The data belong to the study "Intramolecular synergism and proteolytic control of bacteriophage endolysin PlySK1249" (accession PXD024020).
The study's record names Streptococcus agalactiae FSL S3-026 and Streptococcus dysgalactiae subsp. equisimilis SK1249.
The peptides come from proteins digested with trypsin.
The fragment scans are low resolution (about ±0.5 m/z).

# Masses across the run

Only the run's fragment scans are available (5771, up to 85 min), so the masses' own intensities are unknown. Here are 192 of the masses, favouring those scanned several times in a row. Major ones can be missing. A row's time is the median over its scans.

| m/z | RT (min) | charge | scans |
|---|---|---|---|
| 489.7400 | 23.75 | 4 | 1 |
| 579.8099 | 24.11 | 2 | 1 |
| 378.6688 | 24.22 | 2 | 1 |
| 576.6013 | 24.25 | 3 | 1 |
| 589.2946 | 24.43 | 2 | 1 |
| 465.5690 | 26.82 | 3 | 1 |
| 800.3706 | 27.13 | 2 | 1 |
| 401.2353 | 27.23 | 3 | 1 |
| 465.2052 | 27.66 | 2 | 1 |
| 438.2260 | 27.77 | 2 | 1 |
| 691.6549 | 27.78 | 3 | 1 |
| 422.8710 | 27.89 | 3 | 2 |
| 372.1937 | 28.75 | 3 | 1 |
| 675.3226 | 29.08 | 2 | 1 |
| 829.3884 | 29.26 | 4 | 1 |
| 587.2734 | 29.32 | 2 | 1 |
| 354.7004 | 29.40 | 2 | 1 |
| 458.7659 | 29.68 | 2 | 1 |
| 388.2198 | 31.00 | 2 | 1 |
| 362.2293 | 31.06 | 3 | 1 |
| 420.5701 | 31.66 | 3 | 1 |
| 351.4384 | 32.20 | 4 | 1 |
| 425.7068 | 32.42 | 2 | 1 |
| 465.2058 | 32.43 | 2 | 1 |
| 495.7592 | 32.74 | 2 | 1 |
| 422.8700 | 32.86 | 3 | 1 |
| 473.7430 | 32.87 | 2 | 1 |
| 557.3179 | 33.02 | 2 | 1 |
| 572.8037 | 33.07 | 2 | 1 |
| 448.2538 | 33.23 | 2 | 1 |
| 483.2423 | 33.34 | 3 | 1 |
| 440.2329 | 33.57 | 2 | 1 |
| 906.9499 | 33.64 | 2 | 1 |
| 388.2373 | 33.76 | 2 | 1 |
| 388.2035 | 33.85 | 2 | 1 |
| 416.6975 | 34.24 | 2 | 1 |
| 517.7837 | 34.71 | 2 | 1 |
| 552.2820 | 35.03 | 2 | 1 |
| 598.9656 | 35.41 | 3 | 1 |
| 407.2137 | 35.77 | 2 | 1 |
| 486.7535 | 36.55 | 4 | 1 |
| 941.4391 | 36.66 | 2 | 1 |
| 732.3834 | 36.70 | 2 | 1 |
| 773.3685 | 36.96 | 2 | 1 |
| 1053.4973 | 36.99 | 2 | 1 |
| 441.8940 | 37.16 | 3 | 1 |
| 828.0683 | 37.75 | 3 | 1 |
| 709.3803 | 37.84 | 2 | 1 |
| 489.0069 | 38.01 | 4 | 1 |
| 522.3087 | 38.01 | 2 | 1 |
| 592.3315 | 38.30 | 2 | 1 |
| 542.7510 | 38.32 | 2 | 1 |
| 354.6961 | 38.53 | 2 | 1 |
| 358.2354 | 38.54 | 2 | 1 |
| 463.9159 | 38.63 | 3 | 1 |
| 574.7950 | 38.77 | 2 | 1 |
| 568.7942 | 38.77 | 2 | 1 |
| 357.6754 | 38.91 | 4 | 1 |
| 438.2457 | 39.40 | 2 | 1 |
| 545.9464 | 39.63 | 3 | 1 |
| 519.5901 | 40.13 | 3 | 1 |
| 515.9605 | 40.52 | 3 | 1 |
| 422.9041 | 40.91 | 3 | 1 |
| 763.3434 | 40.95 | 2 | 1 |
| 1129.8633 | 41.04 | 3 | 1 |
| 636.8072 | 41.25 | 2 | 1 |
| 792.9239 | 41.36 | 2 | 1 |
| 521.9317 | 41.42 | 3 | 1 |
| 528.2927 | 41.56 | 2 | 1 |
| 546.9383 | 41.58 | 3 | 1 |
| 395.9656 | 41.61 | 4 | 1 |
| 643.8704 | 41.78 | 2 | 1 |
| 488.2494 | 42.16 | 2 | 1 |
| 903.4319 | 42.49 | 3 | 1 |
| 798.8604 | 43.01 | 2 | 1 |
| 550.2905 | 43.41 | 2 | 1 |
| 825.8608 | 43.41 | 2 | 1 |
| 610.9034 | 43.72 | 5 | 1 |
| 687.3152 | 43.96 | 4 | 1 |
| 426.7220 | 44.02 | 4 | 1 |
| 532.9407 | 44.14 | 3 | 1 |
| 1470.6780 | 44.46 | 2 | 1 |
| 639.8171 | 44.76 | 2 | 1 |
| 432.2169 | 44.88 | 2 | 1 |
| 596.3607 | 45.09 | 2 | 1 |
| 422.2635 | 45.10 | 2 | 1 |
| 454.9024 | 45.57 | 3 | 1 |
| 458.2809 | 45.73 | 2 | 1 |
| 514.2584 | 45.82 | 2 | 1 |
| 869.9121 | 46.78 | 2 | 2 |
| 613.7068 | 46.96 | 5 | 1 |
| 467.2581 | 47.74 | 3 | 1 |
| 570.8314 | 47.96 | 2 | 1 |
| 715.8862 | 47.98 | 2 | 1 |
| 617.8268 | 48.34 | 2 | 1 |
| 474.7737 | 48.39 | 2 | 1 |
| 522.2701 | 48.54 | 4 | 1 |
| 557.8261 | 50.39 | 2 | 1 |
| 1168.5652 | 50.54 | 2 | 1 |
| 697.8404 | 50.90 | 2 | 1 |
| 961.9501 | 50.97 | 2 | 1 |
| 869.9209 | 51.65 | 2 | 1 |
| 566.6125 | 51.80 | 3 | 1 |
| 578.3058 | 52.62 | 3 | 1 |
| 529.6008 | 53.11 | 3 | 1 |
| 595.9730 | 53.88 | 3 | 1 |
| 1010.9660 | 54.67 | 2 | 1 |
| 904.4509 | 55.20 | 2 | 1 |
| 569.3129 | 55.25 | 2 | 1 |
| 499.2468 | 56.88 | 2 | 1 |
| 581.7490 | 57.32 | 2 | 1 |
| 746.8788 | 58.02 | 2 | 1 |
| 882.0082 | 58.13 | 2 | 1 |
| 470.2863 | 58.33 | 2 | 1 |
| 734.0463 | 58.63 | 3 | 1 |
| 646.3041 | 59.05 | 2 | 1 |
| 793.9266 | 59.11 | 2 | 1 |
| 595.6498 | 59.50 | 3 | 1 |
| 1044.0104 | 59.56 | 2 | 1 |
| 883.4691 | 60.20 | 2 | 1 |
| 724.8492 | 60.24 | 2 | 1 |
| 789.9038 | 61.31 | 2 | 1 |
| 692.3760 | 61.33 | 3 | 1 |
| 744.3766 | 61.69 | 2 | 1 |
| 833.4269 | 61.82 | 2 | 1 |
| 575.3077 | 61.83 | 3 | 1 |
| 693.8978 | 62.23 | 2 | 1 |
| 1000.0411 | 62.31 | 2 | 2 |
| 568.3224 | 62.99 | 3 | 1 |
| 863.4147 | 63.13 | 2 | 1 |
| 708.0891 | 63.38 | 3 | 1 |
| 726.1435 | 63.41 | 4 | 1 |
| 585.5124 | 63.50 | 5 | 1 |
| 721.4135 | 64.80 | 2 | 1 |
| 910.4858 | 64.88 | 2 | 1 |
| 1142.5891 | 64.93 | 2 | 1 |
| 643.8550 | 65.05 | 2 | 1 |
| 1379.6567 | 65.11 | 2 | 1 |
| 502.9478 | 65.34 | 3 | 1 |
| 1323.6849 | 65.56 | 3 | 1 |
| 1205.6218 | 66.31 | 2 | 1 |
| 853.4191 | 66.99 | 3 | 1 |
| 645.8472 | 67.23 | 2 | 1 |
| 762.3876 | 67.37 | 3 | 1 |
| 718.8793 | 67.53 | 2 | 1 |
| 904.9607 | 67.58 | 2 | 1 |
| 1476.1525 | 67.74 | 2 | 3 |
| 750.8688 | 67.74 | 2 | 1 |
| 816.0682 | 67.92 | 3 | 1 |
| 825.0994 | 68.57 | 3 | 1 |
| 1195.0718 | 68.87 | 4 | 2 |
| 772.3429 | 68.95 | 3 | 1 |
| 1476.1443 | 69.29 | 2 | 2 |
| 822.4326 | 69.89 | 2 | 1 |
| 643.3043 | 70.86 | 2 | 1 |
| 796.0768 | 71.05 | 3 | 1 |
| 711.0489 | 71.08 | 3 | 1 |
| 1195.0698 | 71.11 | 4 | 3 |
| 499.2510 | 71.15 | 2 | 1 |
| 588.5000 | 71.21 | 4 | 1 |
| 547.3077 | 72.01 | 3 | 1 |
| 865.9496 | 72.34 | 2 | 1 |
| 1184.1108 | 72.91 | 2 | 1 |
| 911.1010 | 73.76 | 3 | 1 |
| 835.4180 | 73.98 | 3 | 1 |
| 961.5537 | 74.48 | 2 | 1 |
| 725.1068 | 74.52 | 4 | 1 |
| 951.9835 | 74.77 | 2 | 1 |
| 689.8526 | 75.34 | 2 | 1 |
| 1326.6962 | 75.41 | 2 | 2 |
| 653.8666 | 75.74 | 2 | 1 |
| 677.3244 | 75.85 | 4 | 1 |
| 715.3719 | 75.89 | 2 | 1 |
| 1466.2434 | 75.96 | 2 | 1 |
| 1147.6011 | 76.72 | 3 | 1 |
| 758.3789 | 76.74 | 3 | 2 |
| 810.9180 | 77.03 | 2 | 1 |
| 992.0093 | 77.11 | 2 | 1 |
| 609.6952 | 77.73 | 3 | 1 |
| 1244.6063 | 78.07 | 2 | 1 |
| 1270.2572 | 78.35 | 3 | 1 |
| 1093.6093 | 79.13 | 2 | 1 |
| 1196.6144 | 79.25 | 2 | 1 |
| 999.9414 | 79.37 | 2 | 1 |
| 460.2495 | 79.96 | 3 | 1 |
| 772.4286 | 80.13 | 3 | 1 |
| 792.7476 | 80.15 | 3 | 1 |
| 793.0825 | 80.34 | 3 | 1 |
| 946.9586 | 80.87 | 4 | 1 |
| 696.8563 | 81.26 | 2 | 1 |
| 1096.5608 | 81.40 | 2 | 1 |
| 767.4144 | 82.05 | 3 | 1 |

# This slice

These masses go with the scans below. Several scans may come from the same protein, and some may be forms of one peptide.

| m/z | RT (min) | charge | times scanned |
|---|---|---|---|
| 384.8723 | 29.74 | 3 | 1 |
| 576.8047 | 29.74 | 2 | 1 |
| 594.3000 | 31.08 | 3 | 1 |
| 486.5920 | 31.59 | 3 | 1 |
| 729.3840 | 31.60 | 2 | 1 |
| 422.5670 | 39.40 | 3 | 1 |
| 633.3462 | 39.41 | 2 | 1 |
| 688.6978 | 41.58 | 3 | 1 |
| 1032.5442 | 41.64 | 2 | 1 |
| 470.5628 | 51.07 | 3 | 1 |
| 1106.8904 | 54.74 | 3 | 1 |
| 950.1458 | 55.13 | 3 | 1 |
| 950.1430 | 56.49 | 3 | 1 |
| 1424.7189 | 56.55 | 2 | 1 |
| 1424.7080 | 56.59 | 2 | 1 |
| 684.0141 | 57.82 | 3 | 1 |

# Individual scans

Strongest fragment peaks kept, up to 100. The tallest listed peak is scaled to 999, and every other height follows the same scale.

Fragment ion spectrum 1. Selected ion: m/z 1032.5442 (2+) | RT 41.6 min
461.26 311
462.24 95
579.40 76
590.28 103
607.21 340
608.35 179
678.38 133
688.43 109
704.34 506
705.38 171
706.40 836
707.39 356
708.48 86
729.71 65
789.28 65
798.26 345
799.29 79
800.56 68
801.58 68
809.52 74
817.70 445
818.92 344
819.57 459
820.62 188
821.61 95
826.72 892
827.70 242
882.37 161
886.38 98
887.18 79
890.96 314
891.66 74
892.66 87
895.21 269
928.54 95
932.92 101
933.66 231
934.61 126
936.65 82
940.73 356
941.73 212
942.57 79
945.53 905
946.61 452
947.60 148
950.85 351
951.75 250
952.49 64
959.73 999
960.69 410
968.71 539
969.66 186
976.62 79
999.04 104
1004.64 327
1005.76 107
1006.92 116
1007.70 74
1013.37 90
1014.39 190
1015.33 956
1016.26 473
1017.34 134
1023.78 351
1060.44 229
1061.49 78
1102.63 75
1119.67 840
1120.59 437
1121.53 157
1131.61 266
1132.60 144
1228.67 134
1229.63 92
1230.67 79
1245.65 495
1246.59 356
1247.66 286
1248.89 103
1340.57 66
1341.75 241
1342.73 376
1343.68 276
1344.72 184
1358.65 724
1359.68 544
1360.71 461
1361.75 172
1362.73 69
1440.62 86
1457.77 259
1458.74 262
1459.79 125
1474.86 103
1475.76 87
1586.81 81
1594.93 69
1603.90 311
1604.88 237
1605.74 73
Interpreted peaks: 461.26: y4, 590.28: y5, 704.34: y6, 945.53: y8, 1060.44: y9, 1131.61: y10, 1245.65: y11, 1358.65: y12, 1457.77: y13, 1594.93: y14, 798.26: y14 2+, 826.72: y15 2+, 890.96: y16 2+, 940.73: y17 2+, 607.21: b6, 706.40: b7, 819.57: b8, 933.66: b9, 1004.64: b10, 1119.67: b11, 1474.86: b14, 1603.90: b15, 895.21: b17 2+, 959.73: b18 2+, 800.56: y7-NH3, 928.54: y8-NH3, 1228.67: y11-NH3, 1340.57: y12-H2O, 1341.75: y12-NH3, 688.43: b7-H2O, 1102.63: b11-NH3, 1342.73: b13-H2O, 1586.81: b15-NH3, 579.40: a6, 678.38: a7, 1023.78: parent-H2O 2+, 462.24: y4 13C, 608.35: b6 13C, 705.38: y6 13C, 707.39: b7 13C, 820.62: b8 13C, 934.61: b9 13C, 946.61: y8 13C, 1005.76: b10 13C, 1061.49: y9 13C, 1120.59: b11 13C, 1132.60: y10 13C, 1246.59: y11 13C, 1343.68: b13-H2O 13C, 1359.68: y12 13C, 1458.74: y13 13C, 1475.76: b14 13C, 1604.88: b15 13C
Call: LAVEGHVLNADKINEGQEK
How sure: 99%
Lower-ranked matches: none close
Protein: ABC transporter substrate-binding protein (WA04_08645, A0A837KYM0)

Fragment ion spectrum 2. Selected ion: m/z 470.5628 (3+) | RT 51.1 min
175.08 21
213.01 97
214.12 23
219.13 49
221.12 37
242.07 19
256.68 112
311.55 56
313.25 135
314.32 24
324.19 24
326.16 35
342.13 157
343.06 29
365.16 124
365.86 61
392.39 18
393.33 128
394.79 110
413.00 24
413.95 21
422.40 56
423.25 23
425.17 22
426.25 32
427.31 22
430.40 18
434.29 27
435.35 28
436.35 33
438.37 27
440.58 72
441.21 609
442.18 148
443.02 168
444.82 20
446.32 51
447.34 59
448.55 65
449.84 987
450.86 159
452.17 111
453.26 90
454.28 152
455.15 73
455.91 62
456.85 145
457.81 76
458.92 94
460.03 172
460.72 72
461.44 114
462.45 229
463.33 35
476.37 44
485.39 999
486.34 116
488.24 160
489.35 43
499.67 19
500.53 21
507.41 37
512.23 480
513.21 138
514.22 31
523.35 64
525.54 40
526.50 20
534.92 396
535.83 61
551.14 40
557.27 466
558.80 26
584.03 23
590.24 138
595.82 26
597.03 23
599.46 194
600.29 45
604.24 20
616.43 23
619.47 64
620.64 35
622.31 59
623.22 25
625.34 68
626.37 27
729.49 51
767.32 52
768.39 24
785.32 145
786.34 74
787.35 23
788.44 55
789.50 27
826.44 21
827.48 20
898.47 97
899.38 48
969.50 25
Interpreted peaks: 213.01: y2, 342.13: y3, 441.21: y4, 512.23: y5, 256.68: y5 2+, 625.34: y6, 313.25: y6 2+, 788.44: y7, 394.79: y7 2+, 551.14: b5, 622.31: b6, 785.32: b7, 393.33: b7 2+, 898.47: b8, 449.84: b8 2+, 969.50: b9, 485.39: b9 2+, 534.92: b10 2+, 599.46: b11 2+, 590.24: b11-H2O 2+, 442.18: y4 13C, 513.21: y5 13C, 623.22: b6 13C, 626.37: y6 13C, 786.34: b7 13C, 789.50: y7 13C, 899.38: b8 13C
Call: TASQYAYLAVEGH
How sure: 99%
Lower-ranked matches: none close
Protein: ABC transporter substrate-binding protein (WA04_08645, A0A837KYM0)

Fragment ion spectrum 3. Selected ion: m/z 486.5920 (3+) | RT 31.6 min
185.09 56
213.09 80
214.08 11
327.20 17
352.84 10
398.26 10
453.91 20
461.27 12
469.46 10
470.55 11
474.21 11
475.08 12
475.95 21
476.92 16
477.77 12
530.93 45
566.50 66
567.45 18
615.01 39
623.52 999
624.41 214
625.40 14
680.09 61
Interpreted peaks: 530.93: y9 2+, 566.50: y10 2+, 623.52: y11 2+, 680.09: y12 2+, 213.09: b2, 185.09: a2
Call: VLNADKINEGQEK
How sure: 99%
Lower-ranked matches: none close
Protein: ABC transporter substrate-binding protein (WA04_08645, A0A837KYM0)

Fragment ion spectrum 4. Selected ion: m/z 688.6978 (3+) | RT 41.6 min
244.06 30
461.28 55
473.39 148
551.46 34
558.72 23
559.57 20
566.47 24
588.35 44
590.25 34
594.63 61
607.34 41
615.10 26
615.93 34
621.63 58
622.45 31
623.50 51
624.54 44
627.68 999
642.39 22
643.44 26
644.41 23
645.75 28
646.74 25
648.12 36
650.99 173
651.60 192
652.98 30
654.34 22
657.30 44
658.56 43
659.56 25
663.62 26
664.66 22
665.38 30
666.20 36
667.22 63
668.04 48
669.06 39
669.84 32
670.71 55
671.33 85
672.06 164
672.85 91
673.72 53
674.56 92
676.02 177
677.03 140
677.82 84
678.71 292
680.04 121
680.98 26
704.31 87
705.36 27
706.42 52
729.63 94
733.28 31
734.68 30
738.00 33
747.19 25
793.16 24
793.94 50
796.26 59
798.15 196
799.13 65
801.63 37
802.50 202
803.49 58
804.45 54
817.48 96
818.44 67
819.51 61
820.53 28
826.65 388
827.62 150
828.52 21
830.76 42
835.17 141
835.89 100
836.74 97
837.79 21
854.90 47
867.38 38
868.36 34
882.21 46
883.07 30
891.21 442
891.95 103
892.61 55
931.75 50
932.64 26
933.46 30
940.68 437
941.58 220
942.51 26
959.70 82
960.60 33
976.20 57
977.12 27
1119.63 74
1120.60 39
The same neutral mass as scan 1, in a different charge state and at about the same time. Recurring here: that scan's b18 2+, y4, y5, y6, y14 2+, y15 2+, y16 2+ and y17 2+.
Interpreted peaks: 461.28: y4, 590.25: y5, 704.31: y6, 817.48: y7, 473.39: y8 2+, 680.04: y12 2+, 729.63: y13 2+, 798.15: y14 2+, 826.65: y15 2+, 891.21: y16 2+, 940.68: y17 2+, 627.68: y17 3+, 607.34: b6, 706.42: b7, 933.46: b9, 1119.63: b11, 802.50: b15 2+, 959.70: b18 2+, 672.06: b13-H2O 2+, 705.36: y6 13C, 1120.60: b11 13C
Call: LAVEGHVLNADKINEGQEK
How sure: 99%
Lower-ranked matches: none close
Protein: ABC transporter substrate-binding protein (WA04_08645, A0A837KYM0)

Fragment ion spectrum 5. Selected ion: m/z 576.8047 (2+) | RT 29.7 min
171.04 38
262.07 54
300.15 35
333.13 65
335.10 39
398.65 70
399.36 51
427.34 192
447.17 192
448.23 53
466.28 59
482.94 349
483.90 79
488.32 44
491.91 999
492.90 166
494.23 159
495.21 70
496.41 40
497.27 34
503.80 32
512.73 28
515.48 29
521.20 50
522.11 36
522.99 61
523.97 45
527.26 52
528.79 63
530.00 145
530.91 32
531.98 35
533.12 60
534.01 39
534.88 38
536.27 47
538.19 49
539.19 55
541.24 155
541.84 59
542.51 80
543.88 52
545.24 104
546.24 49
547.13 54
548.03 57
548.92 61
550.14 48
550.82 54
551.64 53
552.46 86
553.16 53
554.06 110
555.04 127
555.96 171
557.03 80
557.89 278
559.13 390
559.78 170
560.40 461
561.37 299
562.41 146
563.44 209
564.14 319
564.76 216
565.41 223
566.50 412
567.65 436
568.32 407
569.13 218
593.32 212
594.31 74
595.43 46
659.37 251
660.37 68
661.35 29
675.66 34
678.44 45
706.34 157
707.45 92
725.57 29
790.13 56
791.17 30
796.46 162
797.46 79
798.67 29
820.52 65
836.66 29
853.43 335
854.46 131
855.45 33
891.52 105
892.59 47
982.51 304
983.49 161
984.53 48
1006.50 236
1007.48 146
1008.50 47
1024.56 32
Interpreted peaks: 262.07: y2, 333.13: y3, 447.17: y4, 560.40: y5, 659.37: y6, 796.46: y7, 853.43: y8, 427.34: y8 2+, 982.51: y9, 491.91: y9 2+, 541.24: y10 2+, 171.04: b2, 300.15: b3, 494.23: b5, 593.32: b6, 706.34: b7, 820.52: b8, 891.52: b9, 1006.50: b10, 482.94: y9-H2O 2+, 466.28: a5, 678.44: a7, 567.65: parent-H2O 2+, 448.23: y4 13C, 495.21: b5 13C, 594.31: b6 13C, 660.37: y6 13C, 707.45: b7 13C, 797.46: y7 13C, 854.46: y8 13C, 892.59: b9 13C, 983.49: y9 13C, 1007.48: b10 13C
Call: AVEGHVLNADK
How sure: 99%
Lower-ranked matches: none close
Protein: ABC transporter substrate-binding protein (WA04_08645, A0A837KYM0)

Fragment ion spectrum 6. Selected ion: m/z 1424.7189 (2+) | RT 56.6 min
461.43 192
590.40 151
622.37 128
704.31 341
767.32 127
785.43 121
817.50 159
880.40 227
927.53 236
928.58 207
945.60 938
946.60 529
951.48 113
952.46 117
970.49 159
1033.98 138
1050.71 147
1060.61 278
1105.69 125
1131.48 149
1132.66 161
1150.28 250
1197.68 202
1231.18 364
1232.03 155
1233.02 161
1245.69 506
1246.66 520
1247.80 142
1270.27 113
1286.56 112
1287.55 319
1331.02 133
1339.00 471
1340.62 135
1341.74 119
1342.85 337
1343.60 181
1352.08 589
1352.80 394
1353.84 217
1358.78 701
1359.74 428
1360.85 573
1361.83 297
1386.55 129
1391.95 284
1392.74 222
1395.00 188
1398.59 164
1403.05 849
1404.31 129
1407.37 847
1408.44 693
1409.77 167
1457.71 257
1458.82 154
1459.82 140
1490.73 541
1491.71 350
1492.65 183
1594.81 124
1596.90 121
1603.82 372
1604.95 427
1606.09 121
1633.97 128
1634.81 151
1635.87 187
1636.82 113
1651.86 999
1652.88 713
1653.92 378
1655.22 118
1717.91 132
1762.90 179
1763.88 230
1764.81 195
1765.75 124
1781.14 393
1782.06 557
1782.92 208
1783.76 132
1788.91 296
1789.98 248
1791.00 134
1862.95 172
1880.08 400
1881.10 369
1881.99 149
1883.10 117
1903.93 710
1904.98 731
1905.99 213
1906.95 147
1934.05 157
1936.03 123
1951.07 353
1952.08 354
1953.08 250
Against scan 1, the neutral mass is about 784.35 Da heavier. The peaks in common include that scan's y6, y8, y9, y10, y11, y12, y13 and y14. Shifted by that mass: that scan's b7 to 1490.73 (b14 here), b8 to 1603.82 (b15 here), b9 to 1717.91 (b16 here), b10 to 1788.91 (b17 here), b11 to 1903.93 (b18 here).
Interpreted peaks: 461.43: y4, 590.40: y5, 704.31: y6, 817.50: y7, 945.60: y8, 1060.61: y9, 1131.48: y10, 1245.69: y11, 1358.78: y12, 1457.71: y13, 1594.81: y14, 1651.86: y15, 1781.14: y16, 1880.08: y17, 1951.07: y18, 1231.18: y22 2+, 1339.00: y24 2+, 622.37: b6, 785.43: b7, 1197.68: b11, 1490.73: b14, 1603.82: b15, 1717.91: b16, 1788.91: b17, 1903.93: b18, 927.53: y8-H2O, 1633.97: y15-H2O, 1634.81: y15-NH3, 1762.90: y16-H2O, 1763.88: y16-NH3, 1862.95: y17-NH3, 1934.05: y18-NH3, 767.32: b7-H2O, 880.40: b8-H2O, 951.48: b9-H2O, 952.46: b9-NH3, 1050.71: b10-H2O, 946.60: y8 13C, 1359.74: y12 13C, 1458.82: y13 13C, 1491.71: b14 13C, 1604.95: b15 13C, 1635.87: y15-NH3 13C, 1652.88: y15 13C, 1764.81: y16-NH3 13C, 1789.98: b17 13C, 1881.10: y17 13C, 1904.98: b18 13C, 1952.08: y18 13C
Call: TASQYAYLAVEGHVLNADKINEGQEK
How sure: 99%
Lower-ranked matches: none close
Protein: ABC transporter substrate-binding protein (WA04_08645, A0A837KYM0)

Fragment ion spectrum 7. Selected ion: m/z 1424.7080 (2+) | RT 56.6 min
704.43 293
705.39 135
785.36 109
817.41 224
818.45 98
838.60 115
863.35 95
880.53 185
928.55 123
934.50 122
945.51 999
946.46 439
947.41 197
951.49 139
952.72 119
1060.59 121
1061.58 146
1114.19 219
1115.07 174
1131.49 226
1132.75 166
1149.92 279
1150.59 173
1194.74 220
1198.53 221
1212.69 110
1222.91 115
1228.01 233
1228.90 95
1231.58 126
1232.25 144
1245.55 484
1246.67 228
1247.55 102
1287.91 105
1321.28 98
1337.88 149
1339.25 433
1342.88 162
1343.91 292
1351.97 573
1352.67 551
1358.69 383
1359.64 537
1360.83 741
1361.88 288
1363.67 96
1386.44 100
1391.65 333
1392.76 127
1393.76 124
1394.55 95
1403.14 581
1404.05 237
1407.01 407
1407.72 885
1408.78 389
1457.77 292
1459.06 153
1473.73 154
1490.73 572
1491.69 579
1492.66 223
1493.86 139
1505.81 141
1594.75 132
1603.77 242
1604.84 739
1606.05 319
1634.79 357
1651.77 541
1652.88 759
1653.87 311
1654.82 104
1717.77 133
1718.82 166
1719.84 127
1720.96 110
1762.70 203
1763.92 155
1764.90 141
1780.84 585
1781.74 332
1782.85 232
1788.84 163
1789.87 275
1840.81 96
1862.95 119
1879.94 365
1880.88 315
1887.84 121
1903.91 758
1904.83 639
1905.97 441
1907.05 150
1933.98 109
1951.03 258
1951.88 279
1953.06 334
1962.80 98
The same precursor as scan 6 and at about the same time. Shared peaks include scan 6's y11, y12, y13, y14, y15, y16, y17 and y18.
Interpreted peaks: 704.43: y6, 817.41: y7, 945.51: y8, 1060.59: y9, 1131.49: y10, 1245.55: y11, 1358.69: y12, 1457.77: y13, 1594.75: y14, 1651.77: y15, 1780.84: y16, 1879.94: y17, 1951.03: y18, 1114.19: y20 2+, 785.36: b7, 1391.65: b13, 1490.73: b14, 1603.77: b15, 1717.77: b16, 1788.84: b17, 1903.91: b18, 1862.95: y17-NH3, 1933.98: y18-NH3, 951.49: b9-H2O, 1473.73: b14-NH3, 1363.67: a13, 705.39: y6 13C, 818.45: y7 13C, 946.46: y8 13C, 1246.67: y11 13C, 1392.76: b13 13C, 1491.69: b14 13C, 1718.82: b16 13C, 1781.74: y16 13C, 1880.88: y17 13C, 1904.83: b18 13C, 1951.88: y18 13C
Call: TASQYAYLAVEGHVLNADKINEGQEK
How sure: 99%
Lower-ranked matches: none close
Protein: ABC transporter substrate-binding protein (WA04_08645, A0A837KYM0)

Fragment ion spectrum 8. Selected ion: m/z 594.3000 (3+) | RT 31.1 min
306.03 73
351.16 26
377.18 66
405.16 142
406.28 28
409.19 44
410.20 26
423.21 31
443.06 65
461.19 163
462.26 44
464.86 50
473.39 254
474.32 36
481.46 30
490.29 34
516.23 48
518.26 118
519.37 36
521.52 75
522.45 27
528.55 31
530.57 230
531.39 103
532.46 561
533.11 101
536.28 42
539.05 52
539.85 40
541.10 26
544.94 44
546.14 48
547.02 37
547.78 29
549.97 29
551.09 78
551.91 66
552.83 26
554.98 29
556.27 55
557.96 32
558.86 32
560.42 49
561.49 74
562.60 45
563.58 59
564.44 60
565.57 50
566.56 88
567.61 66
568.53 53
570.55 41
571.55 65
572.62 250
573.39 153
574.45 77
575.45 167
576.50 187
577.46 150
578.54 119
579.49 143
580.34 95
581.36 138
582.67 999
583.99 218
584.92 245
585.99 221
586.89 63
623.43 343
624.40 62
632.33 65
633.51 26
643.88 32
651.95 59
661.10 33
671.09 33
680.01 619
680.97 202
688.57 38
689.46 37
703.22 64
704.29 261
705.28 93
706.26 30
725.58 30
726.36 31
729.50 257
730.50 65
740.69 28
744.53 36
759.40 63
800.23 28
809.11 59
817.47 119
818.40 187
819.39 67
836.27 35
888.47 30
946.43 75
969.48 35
Relative to scan 4, this peptide measures about 283.19 Da lighter. Shared peaks include that scan's y4, y6, y7, y8 2+, y12 2+ and y13 2+. Moved by the same mass: that scan's b7 to 423.21 (b4 here), b11 to 836.27 (b8 here).
Interpreted peaks: 461.19: y4, 704.29: y6, 817.47: y7, 473.39: y8 2+, 566.56: y10 2+, 623.43: y11 2+, 680.01: y12 2+, 729.50: y13 2+, 532.46: y14 3+, 423.21: b4, 536.28: b5, 836.27: b8, 405.16: b4-H2O, 518.26: b5-H2O, 406.28: b4-H2O 13C, 462.26: y4 13C, 519.37: b5-H2O 13C, 705.28: y6 13C
Call: EGHVLNADKINEGQEK
How sure: 99%
Lower-ranked matches: none close
Protein: ABC transporter substrate-binding protein (WA04_08645, A0A837KYM0)

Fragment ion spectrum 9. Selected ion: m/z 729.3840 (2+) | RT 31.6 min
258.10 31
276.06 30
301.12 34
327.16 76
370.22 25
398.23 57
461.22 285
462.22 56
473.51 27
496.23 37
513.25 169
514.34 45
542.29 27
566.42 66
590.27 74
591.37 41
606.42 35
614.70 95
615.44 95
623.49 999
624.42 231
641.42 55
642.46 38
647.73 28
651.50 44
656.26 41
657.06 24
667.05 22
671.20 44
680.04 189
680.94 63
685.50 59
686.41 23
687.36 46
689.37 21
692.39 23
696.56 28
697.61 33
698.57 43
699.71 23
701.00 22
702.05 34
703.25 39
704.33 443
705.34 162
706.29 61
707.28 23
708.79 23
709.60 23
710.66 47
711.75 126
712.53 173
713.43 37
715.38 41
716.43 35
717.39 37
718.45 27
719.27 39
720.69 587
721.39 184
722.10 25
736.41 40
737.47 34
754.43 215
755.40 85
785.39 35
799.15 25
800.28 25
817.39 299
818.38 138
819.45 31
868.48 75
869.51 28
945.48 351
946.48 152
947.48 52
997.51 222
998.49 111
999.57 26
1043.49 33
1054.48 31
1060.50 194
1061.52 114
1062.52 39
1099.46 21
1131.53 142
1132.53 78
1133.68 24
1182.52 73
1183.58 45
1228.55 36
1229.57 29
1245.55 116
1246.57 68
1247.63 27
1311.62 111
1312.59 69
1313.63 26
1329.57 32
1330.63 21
Relative to scan 8, the neutral mass is about 323.12 Da lighter. Shared peaks include scan 8's y4, y6, y7, y11 2+ and y12 2+. Moved by the same mass: that scan's b8 to 513.25 (b5 here).
Interpreted peaks: 276.06: y2, 461.22: y4, 590.27: y5, 704.33: y6, 817.39: y7, 945.48: y8, 1060.50: y9, 1131.53: y10, 1245.55: y11, 623.49: y11 2+, 680.04: y12 2+, 327.16: b3, 398.23: b4, 513.25: b5, 641.42: b6, 754.43: b7, 868.48: b8, 997.51: b9, 1054.48: b10, 1182.52: b11, 1311.62: b12, 258.10: y2-H2O, 687.36: y6-NH3, 1043.49: y9-NH3, 1228.55: y11-NH3, 496.23: b5-NH3, 736.41: b7-H2O, 370.22: a4, 720.69: parent-H2O 2+, 462.22: y4 13C, 514.34: b5 13C, 705.34: y6 13C, 755.40: b7 13C, 818.38: y7 13C, 869.51: b8 13C, 946.48: y8 13C, 998.49: b9 13C, 1061.52: y9 13C, 1132.53: y10 13C, 1183.58: b11 13C, 1229.57: y11-NH3 13C, 1246.57: y11 13C, 1312.59: b12 13C
Call: VLNADKINEGQEK
How sure: 99%
Lower-ranked matches: none close
Protein: ABC transporter substrate-binding protein (WA04_08645, A0A837KYM0)

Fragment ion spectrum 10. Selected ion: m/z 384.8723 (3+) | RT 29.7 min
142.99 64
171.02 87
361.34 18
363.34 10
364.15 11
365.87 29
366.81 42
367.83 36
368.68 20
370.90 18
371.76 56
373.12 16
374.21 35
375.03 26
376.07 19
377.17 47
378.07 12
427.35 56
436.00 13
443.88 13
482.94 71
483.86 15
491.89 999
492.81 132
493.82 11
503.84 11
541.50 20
The same neutral mass as scan 5, in a different charge state and at about the same time. Recurring here: scan 5's b2, y8 2+, y9 2+ and y10 2+.
Interpreted peaks: 427.35: y8 2+, 491.89: y9 2+, 541.50: y10 2+, 171.02: b2, 482.94: y9-H2O 2+, 142.99: a2
Call: AVEGHVLNADK
How sure: 98%
Lower-ranked matches: none close
Protein: ABC transporter substrate-binding protein (WA04_08645, A0A837KYM0)

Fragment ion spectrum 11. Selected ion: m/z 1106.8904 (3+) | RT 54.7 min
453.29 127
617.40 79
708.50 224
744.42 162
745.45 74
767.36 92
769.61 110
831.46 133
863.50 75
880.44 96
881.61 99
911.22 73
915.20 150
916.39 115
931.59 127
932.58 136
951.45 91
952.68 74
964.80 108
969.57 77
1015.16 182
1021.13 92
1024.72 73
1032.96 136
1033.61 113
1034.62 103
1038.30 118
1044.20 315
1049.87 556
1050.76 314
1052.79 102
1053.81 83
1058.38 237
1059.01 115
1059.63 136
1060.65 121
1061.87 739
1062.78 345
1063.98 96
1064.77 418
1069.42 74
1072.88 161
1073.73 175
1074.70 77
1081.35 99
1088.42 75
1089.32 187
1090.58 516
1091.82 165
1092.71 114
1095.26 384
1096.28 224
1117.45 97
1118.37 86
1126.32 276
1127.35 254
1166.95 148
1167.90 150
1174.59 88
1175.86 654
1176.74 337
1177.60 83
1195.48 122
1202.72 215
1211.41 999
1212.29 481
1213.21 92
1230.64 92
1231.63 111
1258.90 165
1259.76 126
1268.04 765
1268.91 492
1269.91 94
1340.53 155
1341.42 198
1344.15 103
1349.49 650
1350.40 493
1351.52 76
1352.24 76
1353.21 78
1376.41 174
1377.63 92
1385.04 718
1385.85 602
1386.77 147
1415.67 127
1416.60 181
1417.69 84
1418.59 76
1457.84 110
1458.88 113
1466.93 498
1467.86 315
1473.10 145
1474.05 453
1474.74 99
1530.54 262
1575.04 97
Relative to scan 2, this peptide measures about 1908.98 Da heavier. Recurring here: scan 2's b9. Shifted by that mass, divided by the ion's charge: that scan's y5 2+ to 1211.41 (y22 2+ here), y6 2+ to 1268.04 (y23 2+ here), y7 2+ to 1349.49 (y24 2+ here).
Interpreted peaks: 617.40: y5, 931.59: y8, 1174.59: y10, 915.20: y16 2+, 964.80: y17 2+, 1032.96: y18 2+, 1061.87: y19 2+, 1126.32: y20 2+, 1175.86: y21 2+, 1211.41: y22 2+, 1268.04: y23 2+, 1349.49: y24 2+, 1385.04: y25 2+, 1049.87: y28 3+, 969.57: b9, 1473.10: b27 2+, 767.36: b7-H2O, 880.44: b8-H2O, 951.45: b9-H2O, 708.50: y12 2+ or y19 3+, 1415.67: y12 or b26 2+, 1530.54: y27 2+ or y13
Call: TASQYAYLAVEGHVLNADKINEGQEKDLNK
How sure: 99%
Lower-ranked matches: none close
Protein: ABC transporter substrate-binding protein (WA04_08645, A0A837KYM0)

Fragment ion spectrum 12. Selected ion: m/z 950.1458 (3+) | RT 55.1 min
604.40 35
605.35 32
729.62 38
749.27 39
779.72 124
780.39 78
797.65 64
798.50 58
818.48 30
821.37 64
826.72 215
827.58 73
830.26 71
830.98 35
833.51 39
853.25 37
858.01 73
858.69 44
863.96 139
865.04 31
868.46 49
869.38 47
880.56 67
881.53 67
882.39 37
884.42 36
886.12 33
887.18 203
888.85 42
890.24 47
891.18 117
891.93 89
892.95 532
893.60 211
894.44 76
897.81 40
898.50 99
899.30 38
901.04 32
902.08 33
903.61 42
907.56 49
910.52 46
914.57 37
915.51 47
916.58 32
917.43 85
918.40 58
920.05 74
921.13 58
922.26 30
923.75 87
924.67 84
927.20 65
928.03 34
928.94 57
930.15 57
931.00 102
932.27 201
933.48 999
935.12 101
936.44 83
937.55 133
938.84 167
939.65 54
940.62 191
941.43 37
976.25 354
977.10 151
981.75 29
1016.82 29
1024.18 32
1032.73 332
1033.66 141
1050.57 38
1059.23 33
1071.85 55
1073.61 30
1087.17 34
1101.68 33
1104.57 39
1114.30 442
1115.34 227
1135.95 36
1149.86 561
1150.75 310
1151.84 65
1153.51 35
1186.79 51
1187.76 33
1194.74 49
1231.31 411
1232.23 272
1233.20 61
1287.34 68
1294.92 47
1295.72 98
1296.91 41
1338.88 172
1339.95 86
Against scan 11, the neutral mass is about 470.23 Da lighter. Shifted by that mass, divided by the ion's charge: scan 11's y19 2+ to 826.72 (y15 2+ here), y20 2+ to 891.18 (y16 2+ here), y21 2+ to 940.62 (y17 2+ here), y22 2+ to 976.25 (y18 2+ here), y23 2+ to 1032.73 (y19 2+ here).
Interpreted peaks: 826.72: y15 2+, 891.18: y16 2+, 940.62: y17 2+, 976.25: y18 2+, 1032.73: y19 2+, 1114.30: y20 2+, 1149.86: y21 2+, 1231.31: y22 2+, 863.96: y23 3+, 1338.88: y24 2+, 892.95: y24 3+, 898.50: b8, 899.30: b8 13C
Call: TASQYAYLAVEGHVLNADKINEGQEK
How sure: 99%
Lower-ranked matches: none close
Protein: ABC transporter substrate-binding protein (WA04_08645, A0A837KYM0)

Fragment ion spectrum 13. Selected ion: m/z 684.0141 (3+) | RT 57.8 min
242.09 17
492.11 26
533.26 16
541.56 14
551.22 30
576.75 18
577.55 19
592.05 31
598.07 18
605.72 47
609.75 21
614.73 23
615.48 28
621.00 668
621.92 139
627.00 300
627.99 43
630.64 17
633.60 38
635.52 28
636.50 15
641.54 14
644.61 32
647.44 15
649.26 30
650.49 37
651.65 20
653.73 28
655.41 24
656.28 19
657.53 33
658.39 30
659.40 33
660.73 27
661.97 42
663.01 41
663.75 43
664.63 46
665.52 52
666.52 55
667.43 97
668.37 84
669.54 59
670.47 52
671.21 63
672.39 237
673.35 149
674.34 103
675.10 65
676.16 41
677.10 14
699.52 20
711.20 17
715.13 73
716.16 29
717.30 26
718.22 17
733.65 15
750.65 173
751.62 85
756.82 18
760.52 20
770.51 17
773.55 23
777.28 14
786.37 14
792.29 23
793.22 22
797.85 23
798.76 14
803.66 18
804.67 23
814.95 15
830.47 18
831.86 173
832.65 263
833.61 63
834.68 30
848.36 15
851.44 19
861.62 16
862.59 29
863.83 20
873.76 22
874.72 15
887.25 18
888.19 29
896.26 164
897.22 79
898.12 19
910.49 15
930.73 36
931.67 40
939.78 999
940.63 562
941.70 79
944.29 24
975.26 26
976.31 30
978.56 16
Against scan 12, the neutral mass is about 798.40 Da lighter. Shifted by that mass, divided by the ion's charge: scan 12's y21 2+ to 750.65 (y14 2+ here), y22 2+ to 831.86 (y15 2+ here), y24 2+ to 939.78 (y17 2+ here), y24 3+ to 627.00 (y17 3+ here).
Interpreted peaks: 659.40: y6, 750.65: y14 2+, 831.86: y15 2+, 896.26: y16 2+, 939.78: y17 2+, 627.00: y17 3+, 551.22: b5
Call: TASQYAYLAVEGHVLNADK
How sure: 98%
Lower-ranked matches: none close
Protein: ABC transporter substrate-binding protein (WA04_08645, A0A837KYM0)

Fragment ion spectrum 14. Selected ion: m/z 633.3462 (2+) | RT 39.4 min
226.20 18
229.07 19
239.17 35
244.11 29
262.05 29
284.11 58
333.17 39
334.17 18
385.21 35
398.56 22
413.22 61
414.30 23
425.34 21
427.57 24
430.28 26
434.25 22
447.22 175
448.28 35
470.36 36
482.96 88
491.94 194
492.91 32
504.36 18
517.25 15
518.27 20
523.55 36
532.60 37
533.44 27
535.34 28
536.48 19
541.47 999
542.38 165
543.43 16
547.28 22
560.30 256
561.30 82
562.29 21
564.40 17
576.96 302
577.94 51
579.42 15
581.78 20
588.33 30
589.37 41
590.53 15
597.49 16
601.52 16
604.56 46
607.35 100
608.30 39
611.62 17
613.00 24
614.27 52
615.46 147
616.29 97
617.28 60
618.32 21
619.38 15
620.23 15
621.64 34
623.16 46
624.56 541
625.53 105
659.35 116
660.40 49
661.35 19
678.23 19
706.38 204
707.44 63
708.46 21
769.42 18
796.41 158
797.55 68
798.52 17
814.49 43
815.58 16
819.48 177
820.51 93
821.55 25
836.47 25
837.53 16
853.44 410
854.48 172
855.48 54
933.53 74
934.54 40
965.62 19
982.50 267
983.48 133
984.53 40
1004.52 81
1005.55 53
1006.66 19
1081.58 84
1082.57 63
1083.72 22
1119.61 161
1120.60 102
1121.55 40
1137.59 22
Relative to scan 10, this peptide measures about 113.08 Da heavier. Shared peaks include scan 10's y9 2+ and y10 2+. Shifted by that mass: that scan's b2 to 284.11 (b3 here).
Interpreted peaks: 262.05: y2, 333.17: y3, 447.22: y4, 560.30: y5, 659.35: y6, 796.41: y7, 853.44: y8, 982.50: y9, 491.94: y9 2+, 1081.58: y10, 541.47: y10 2+, 576.96: y11 2+, 284.11: b3, 413.22: b4, 470.36: b5, 607.35: b6, 706.38: b7, 819.48: b8, 933.53: b9, 1004.52: b10, 1119.61: b11, 244.11: y2-H2O, 430.28: y4-NH3, 836.47: y8-NH3, 482.96: y9-H2O 2+, 589.37: b6-H2O, 385.21: a4, 624.56: parent-H2O 2+, 414.30: b4 13C, 448.28: y4 13C, 561.30: y5 13C, 590.53: b6-H2O 13C, 608.30: b6 13C, 660.40: y6 13C, 707.44: b7 13C, 797.55: y7 13C, 820.51: b8 13C, 837.53: y8-NH3 13C, 854.48: y8 13C, 934.54: b9 13C, 983.48: y9 13C, 1005.55: b10 13C, 1082.57: y10 13C, 1120.60: b11 13C
Call: LAVEGHVLNADK
How sure: 99%
Lower-ranked matches: none close
Protein: ABC transporter substrate-binding protein (WA04_08645, A0A837KYM0)

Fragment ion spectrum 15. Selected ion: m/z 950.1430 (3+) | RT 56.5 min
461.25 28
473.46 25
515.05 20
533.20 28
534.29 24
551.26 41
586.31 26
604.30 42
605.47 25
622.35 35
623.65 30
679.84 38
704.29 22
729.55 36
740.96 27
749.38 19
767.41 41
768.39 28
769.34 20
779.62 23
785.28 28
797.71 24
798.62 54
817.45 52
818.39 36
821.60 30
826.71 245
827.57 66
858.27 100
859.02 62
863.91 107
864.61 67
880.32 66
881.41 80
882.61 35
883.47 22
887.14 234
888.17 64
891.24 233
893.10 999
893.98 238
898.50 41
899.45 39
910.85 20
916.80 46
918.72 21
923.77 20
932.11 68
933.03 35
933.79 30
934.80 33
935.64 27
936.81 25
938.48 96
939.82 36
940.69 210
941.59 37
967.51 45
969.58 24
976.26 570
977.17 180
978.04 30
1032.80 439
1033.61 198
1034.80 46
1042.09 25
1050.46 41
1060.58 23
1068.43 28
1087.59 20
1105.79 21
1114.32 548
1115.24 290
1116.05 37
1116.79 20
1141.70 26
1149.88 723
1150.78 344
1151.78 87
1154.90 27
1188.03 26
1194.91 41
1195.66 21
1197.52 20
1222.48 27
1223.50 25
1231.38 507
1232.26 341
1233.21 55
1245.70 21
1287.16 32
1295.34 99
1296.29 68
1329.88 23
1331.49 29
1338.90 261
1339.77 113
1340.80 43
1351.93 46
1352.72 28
Same neutral mass as scan 7, at another charge and at about the same time. Recurring here: scan 7's b7, y6, y9, y11 and y20 2+.
Interpreted peaks: 461.25: y4, 704.29: y6, 1060.58: y9, 1245.70: y11, 826.71: y15 2+, 891.24: y16 2+, 940.69: y17 2+, 976.26: y18 2+, 1032.80: y19 2+, 1114.32: y20 2+, 1149.88: y21 2+, 1231.38: y22 2+, 1295.34: y23 2+, 863.91: y23 3+, 1338.90: y24 2+, 893.10: y24 3+, 551.26: b5, 622.35: b6, 785.28: b7, 898.50: b8, 969.58: b9, 1068.43: b10, 1197.52: b11, 881.41: b8-NH3, 882.61: b8-NH3 13C
Call: TASQYAYLAVEGHVLNADKINEGQEK
How sure: 99%
Lower-ranked matches: none close
Protein: ABC transporter substrate-binding protein (WA04_08645, A0A837KYM0)

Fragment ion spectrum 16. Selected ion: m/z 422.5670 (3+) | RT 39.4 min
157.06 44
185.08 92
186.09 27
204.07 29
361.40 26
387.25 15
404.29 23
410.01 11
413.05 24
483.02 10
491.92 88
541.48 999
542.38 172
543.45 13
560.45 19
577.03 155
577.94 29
Same neutral mass as scan 14, at another charge and at about the same time. Recurring here: scan 14's b4, y9 2+, y10 2+ and y11 2+.
Interpreted peaks: 491.92: y9 2+, 541.48: y10 2+, 361.40: y10 3+, 577.03: y11 2+, 185.08: b2, 413.05: b4, 157.06: a2
Call: LAVEGHVLNADK
How sure: 99%
Lower-ranked matches: none close
Protein: ABC transporter substrate-binding protein (WA04_08645, A0A837KYM0)

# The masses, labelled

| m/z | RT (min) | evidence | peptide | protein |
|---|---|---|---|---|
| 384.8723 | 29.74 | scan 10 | AVEGHVLNADK | ABC transporter substrate-binding protein (A0A837KYM0) |
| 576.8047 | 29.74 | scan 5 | AVEGHVLNADK | ABC transporter substrate-binding protein (A0A837KYM0) |
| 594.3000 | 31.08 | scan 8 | EGHVLNADKINEGQEK | ABC transporter substrate-binding protein (A0A837KYM0) |
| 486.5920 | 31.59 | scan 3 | VLNADKINEGQEK | ABC transporter substrate-binding protein (A0A837KYM0) |
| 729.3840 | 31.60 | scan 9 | VLNADKINEGQEK | ABC transporter substrate-binding protein (A0A837KYM0) |
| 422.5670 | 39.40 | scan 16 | LAVEGHVLNADK | ABC transporter substrate-binding protein (A0A837KYM0) |
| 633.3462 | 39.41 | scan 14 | LAVEGHVLNADK | ABC transporter substrate-binding protein (A0A837KYM0) |
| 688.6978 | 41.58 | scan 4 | LAVEGHVLNADKINEGQEK | ABC transporter substrate-binding protein (A0A837KYM0) |
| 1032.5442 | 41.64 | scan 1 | LAVEGHVLNADKINEGQEK | ABC transporter substrate-binding protein (A0A837KYM0) |
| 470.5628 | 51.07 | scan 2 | TASQYAYLAVEGH | ABC transporter substrate-binding protein (A0A837KYM0) |
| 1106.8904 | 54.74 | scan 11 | TASQYAYLAVEGHVLNADKINEGQEKDLNK | ABC transporter substrate-binding protein (A0A837KYM0) |
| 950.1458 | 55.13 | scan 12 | TASQYAYLAVEGHVLNADKINEGQEK | ABC transporter substrate-binding protein (A0A837KYM0) |
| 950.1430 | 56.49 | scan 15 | TASQYAYLAVEGHVLNADKINEGQEK | ABC transporter substrate-binding protein (A0A837KYM0) |
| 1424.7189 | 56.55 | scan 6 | TASQYAYLAVEGHVLNADKINEGQEK | ABC transporter substrate-binding protein (A0A837KYM0) |
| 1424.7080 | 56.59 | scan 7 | TASQYAYLAVEGHVLNADKINEGQEK | ABC transporter substrate-binding protein (A0A837KYM0) |
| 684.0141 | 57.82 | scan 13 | TASQYAYLAVEGHVLNADK | ABC transporter substrate-binding protein (A0A837KYM0) |

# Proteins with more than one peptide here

- Scans 1, 2, 3, 4, 5, 6, 7, 8, 9, 10, 11, 12, 13, 14, 15 and 16: 9 peptides of ABC transporter substrate-binding protein (WA04_08645, A0A837KYM0). These scans cover residues 131-160 of its 551 residues.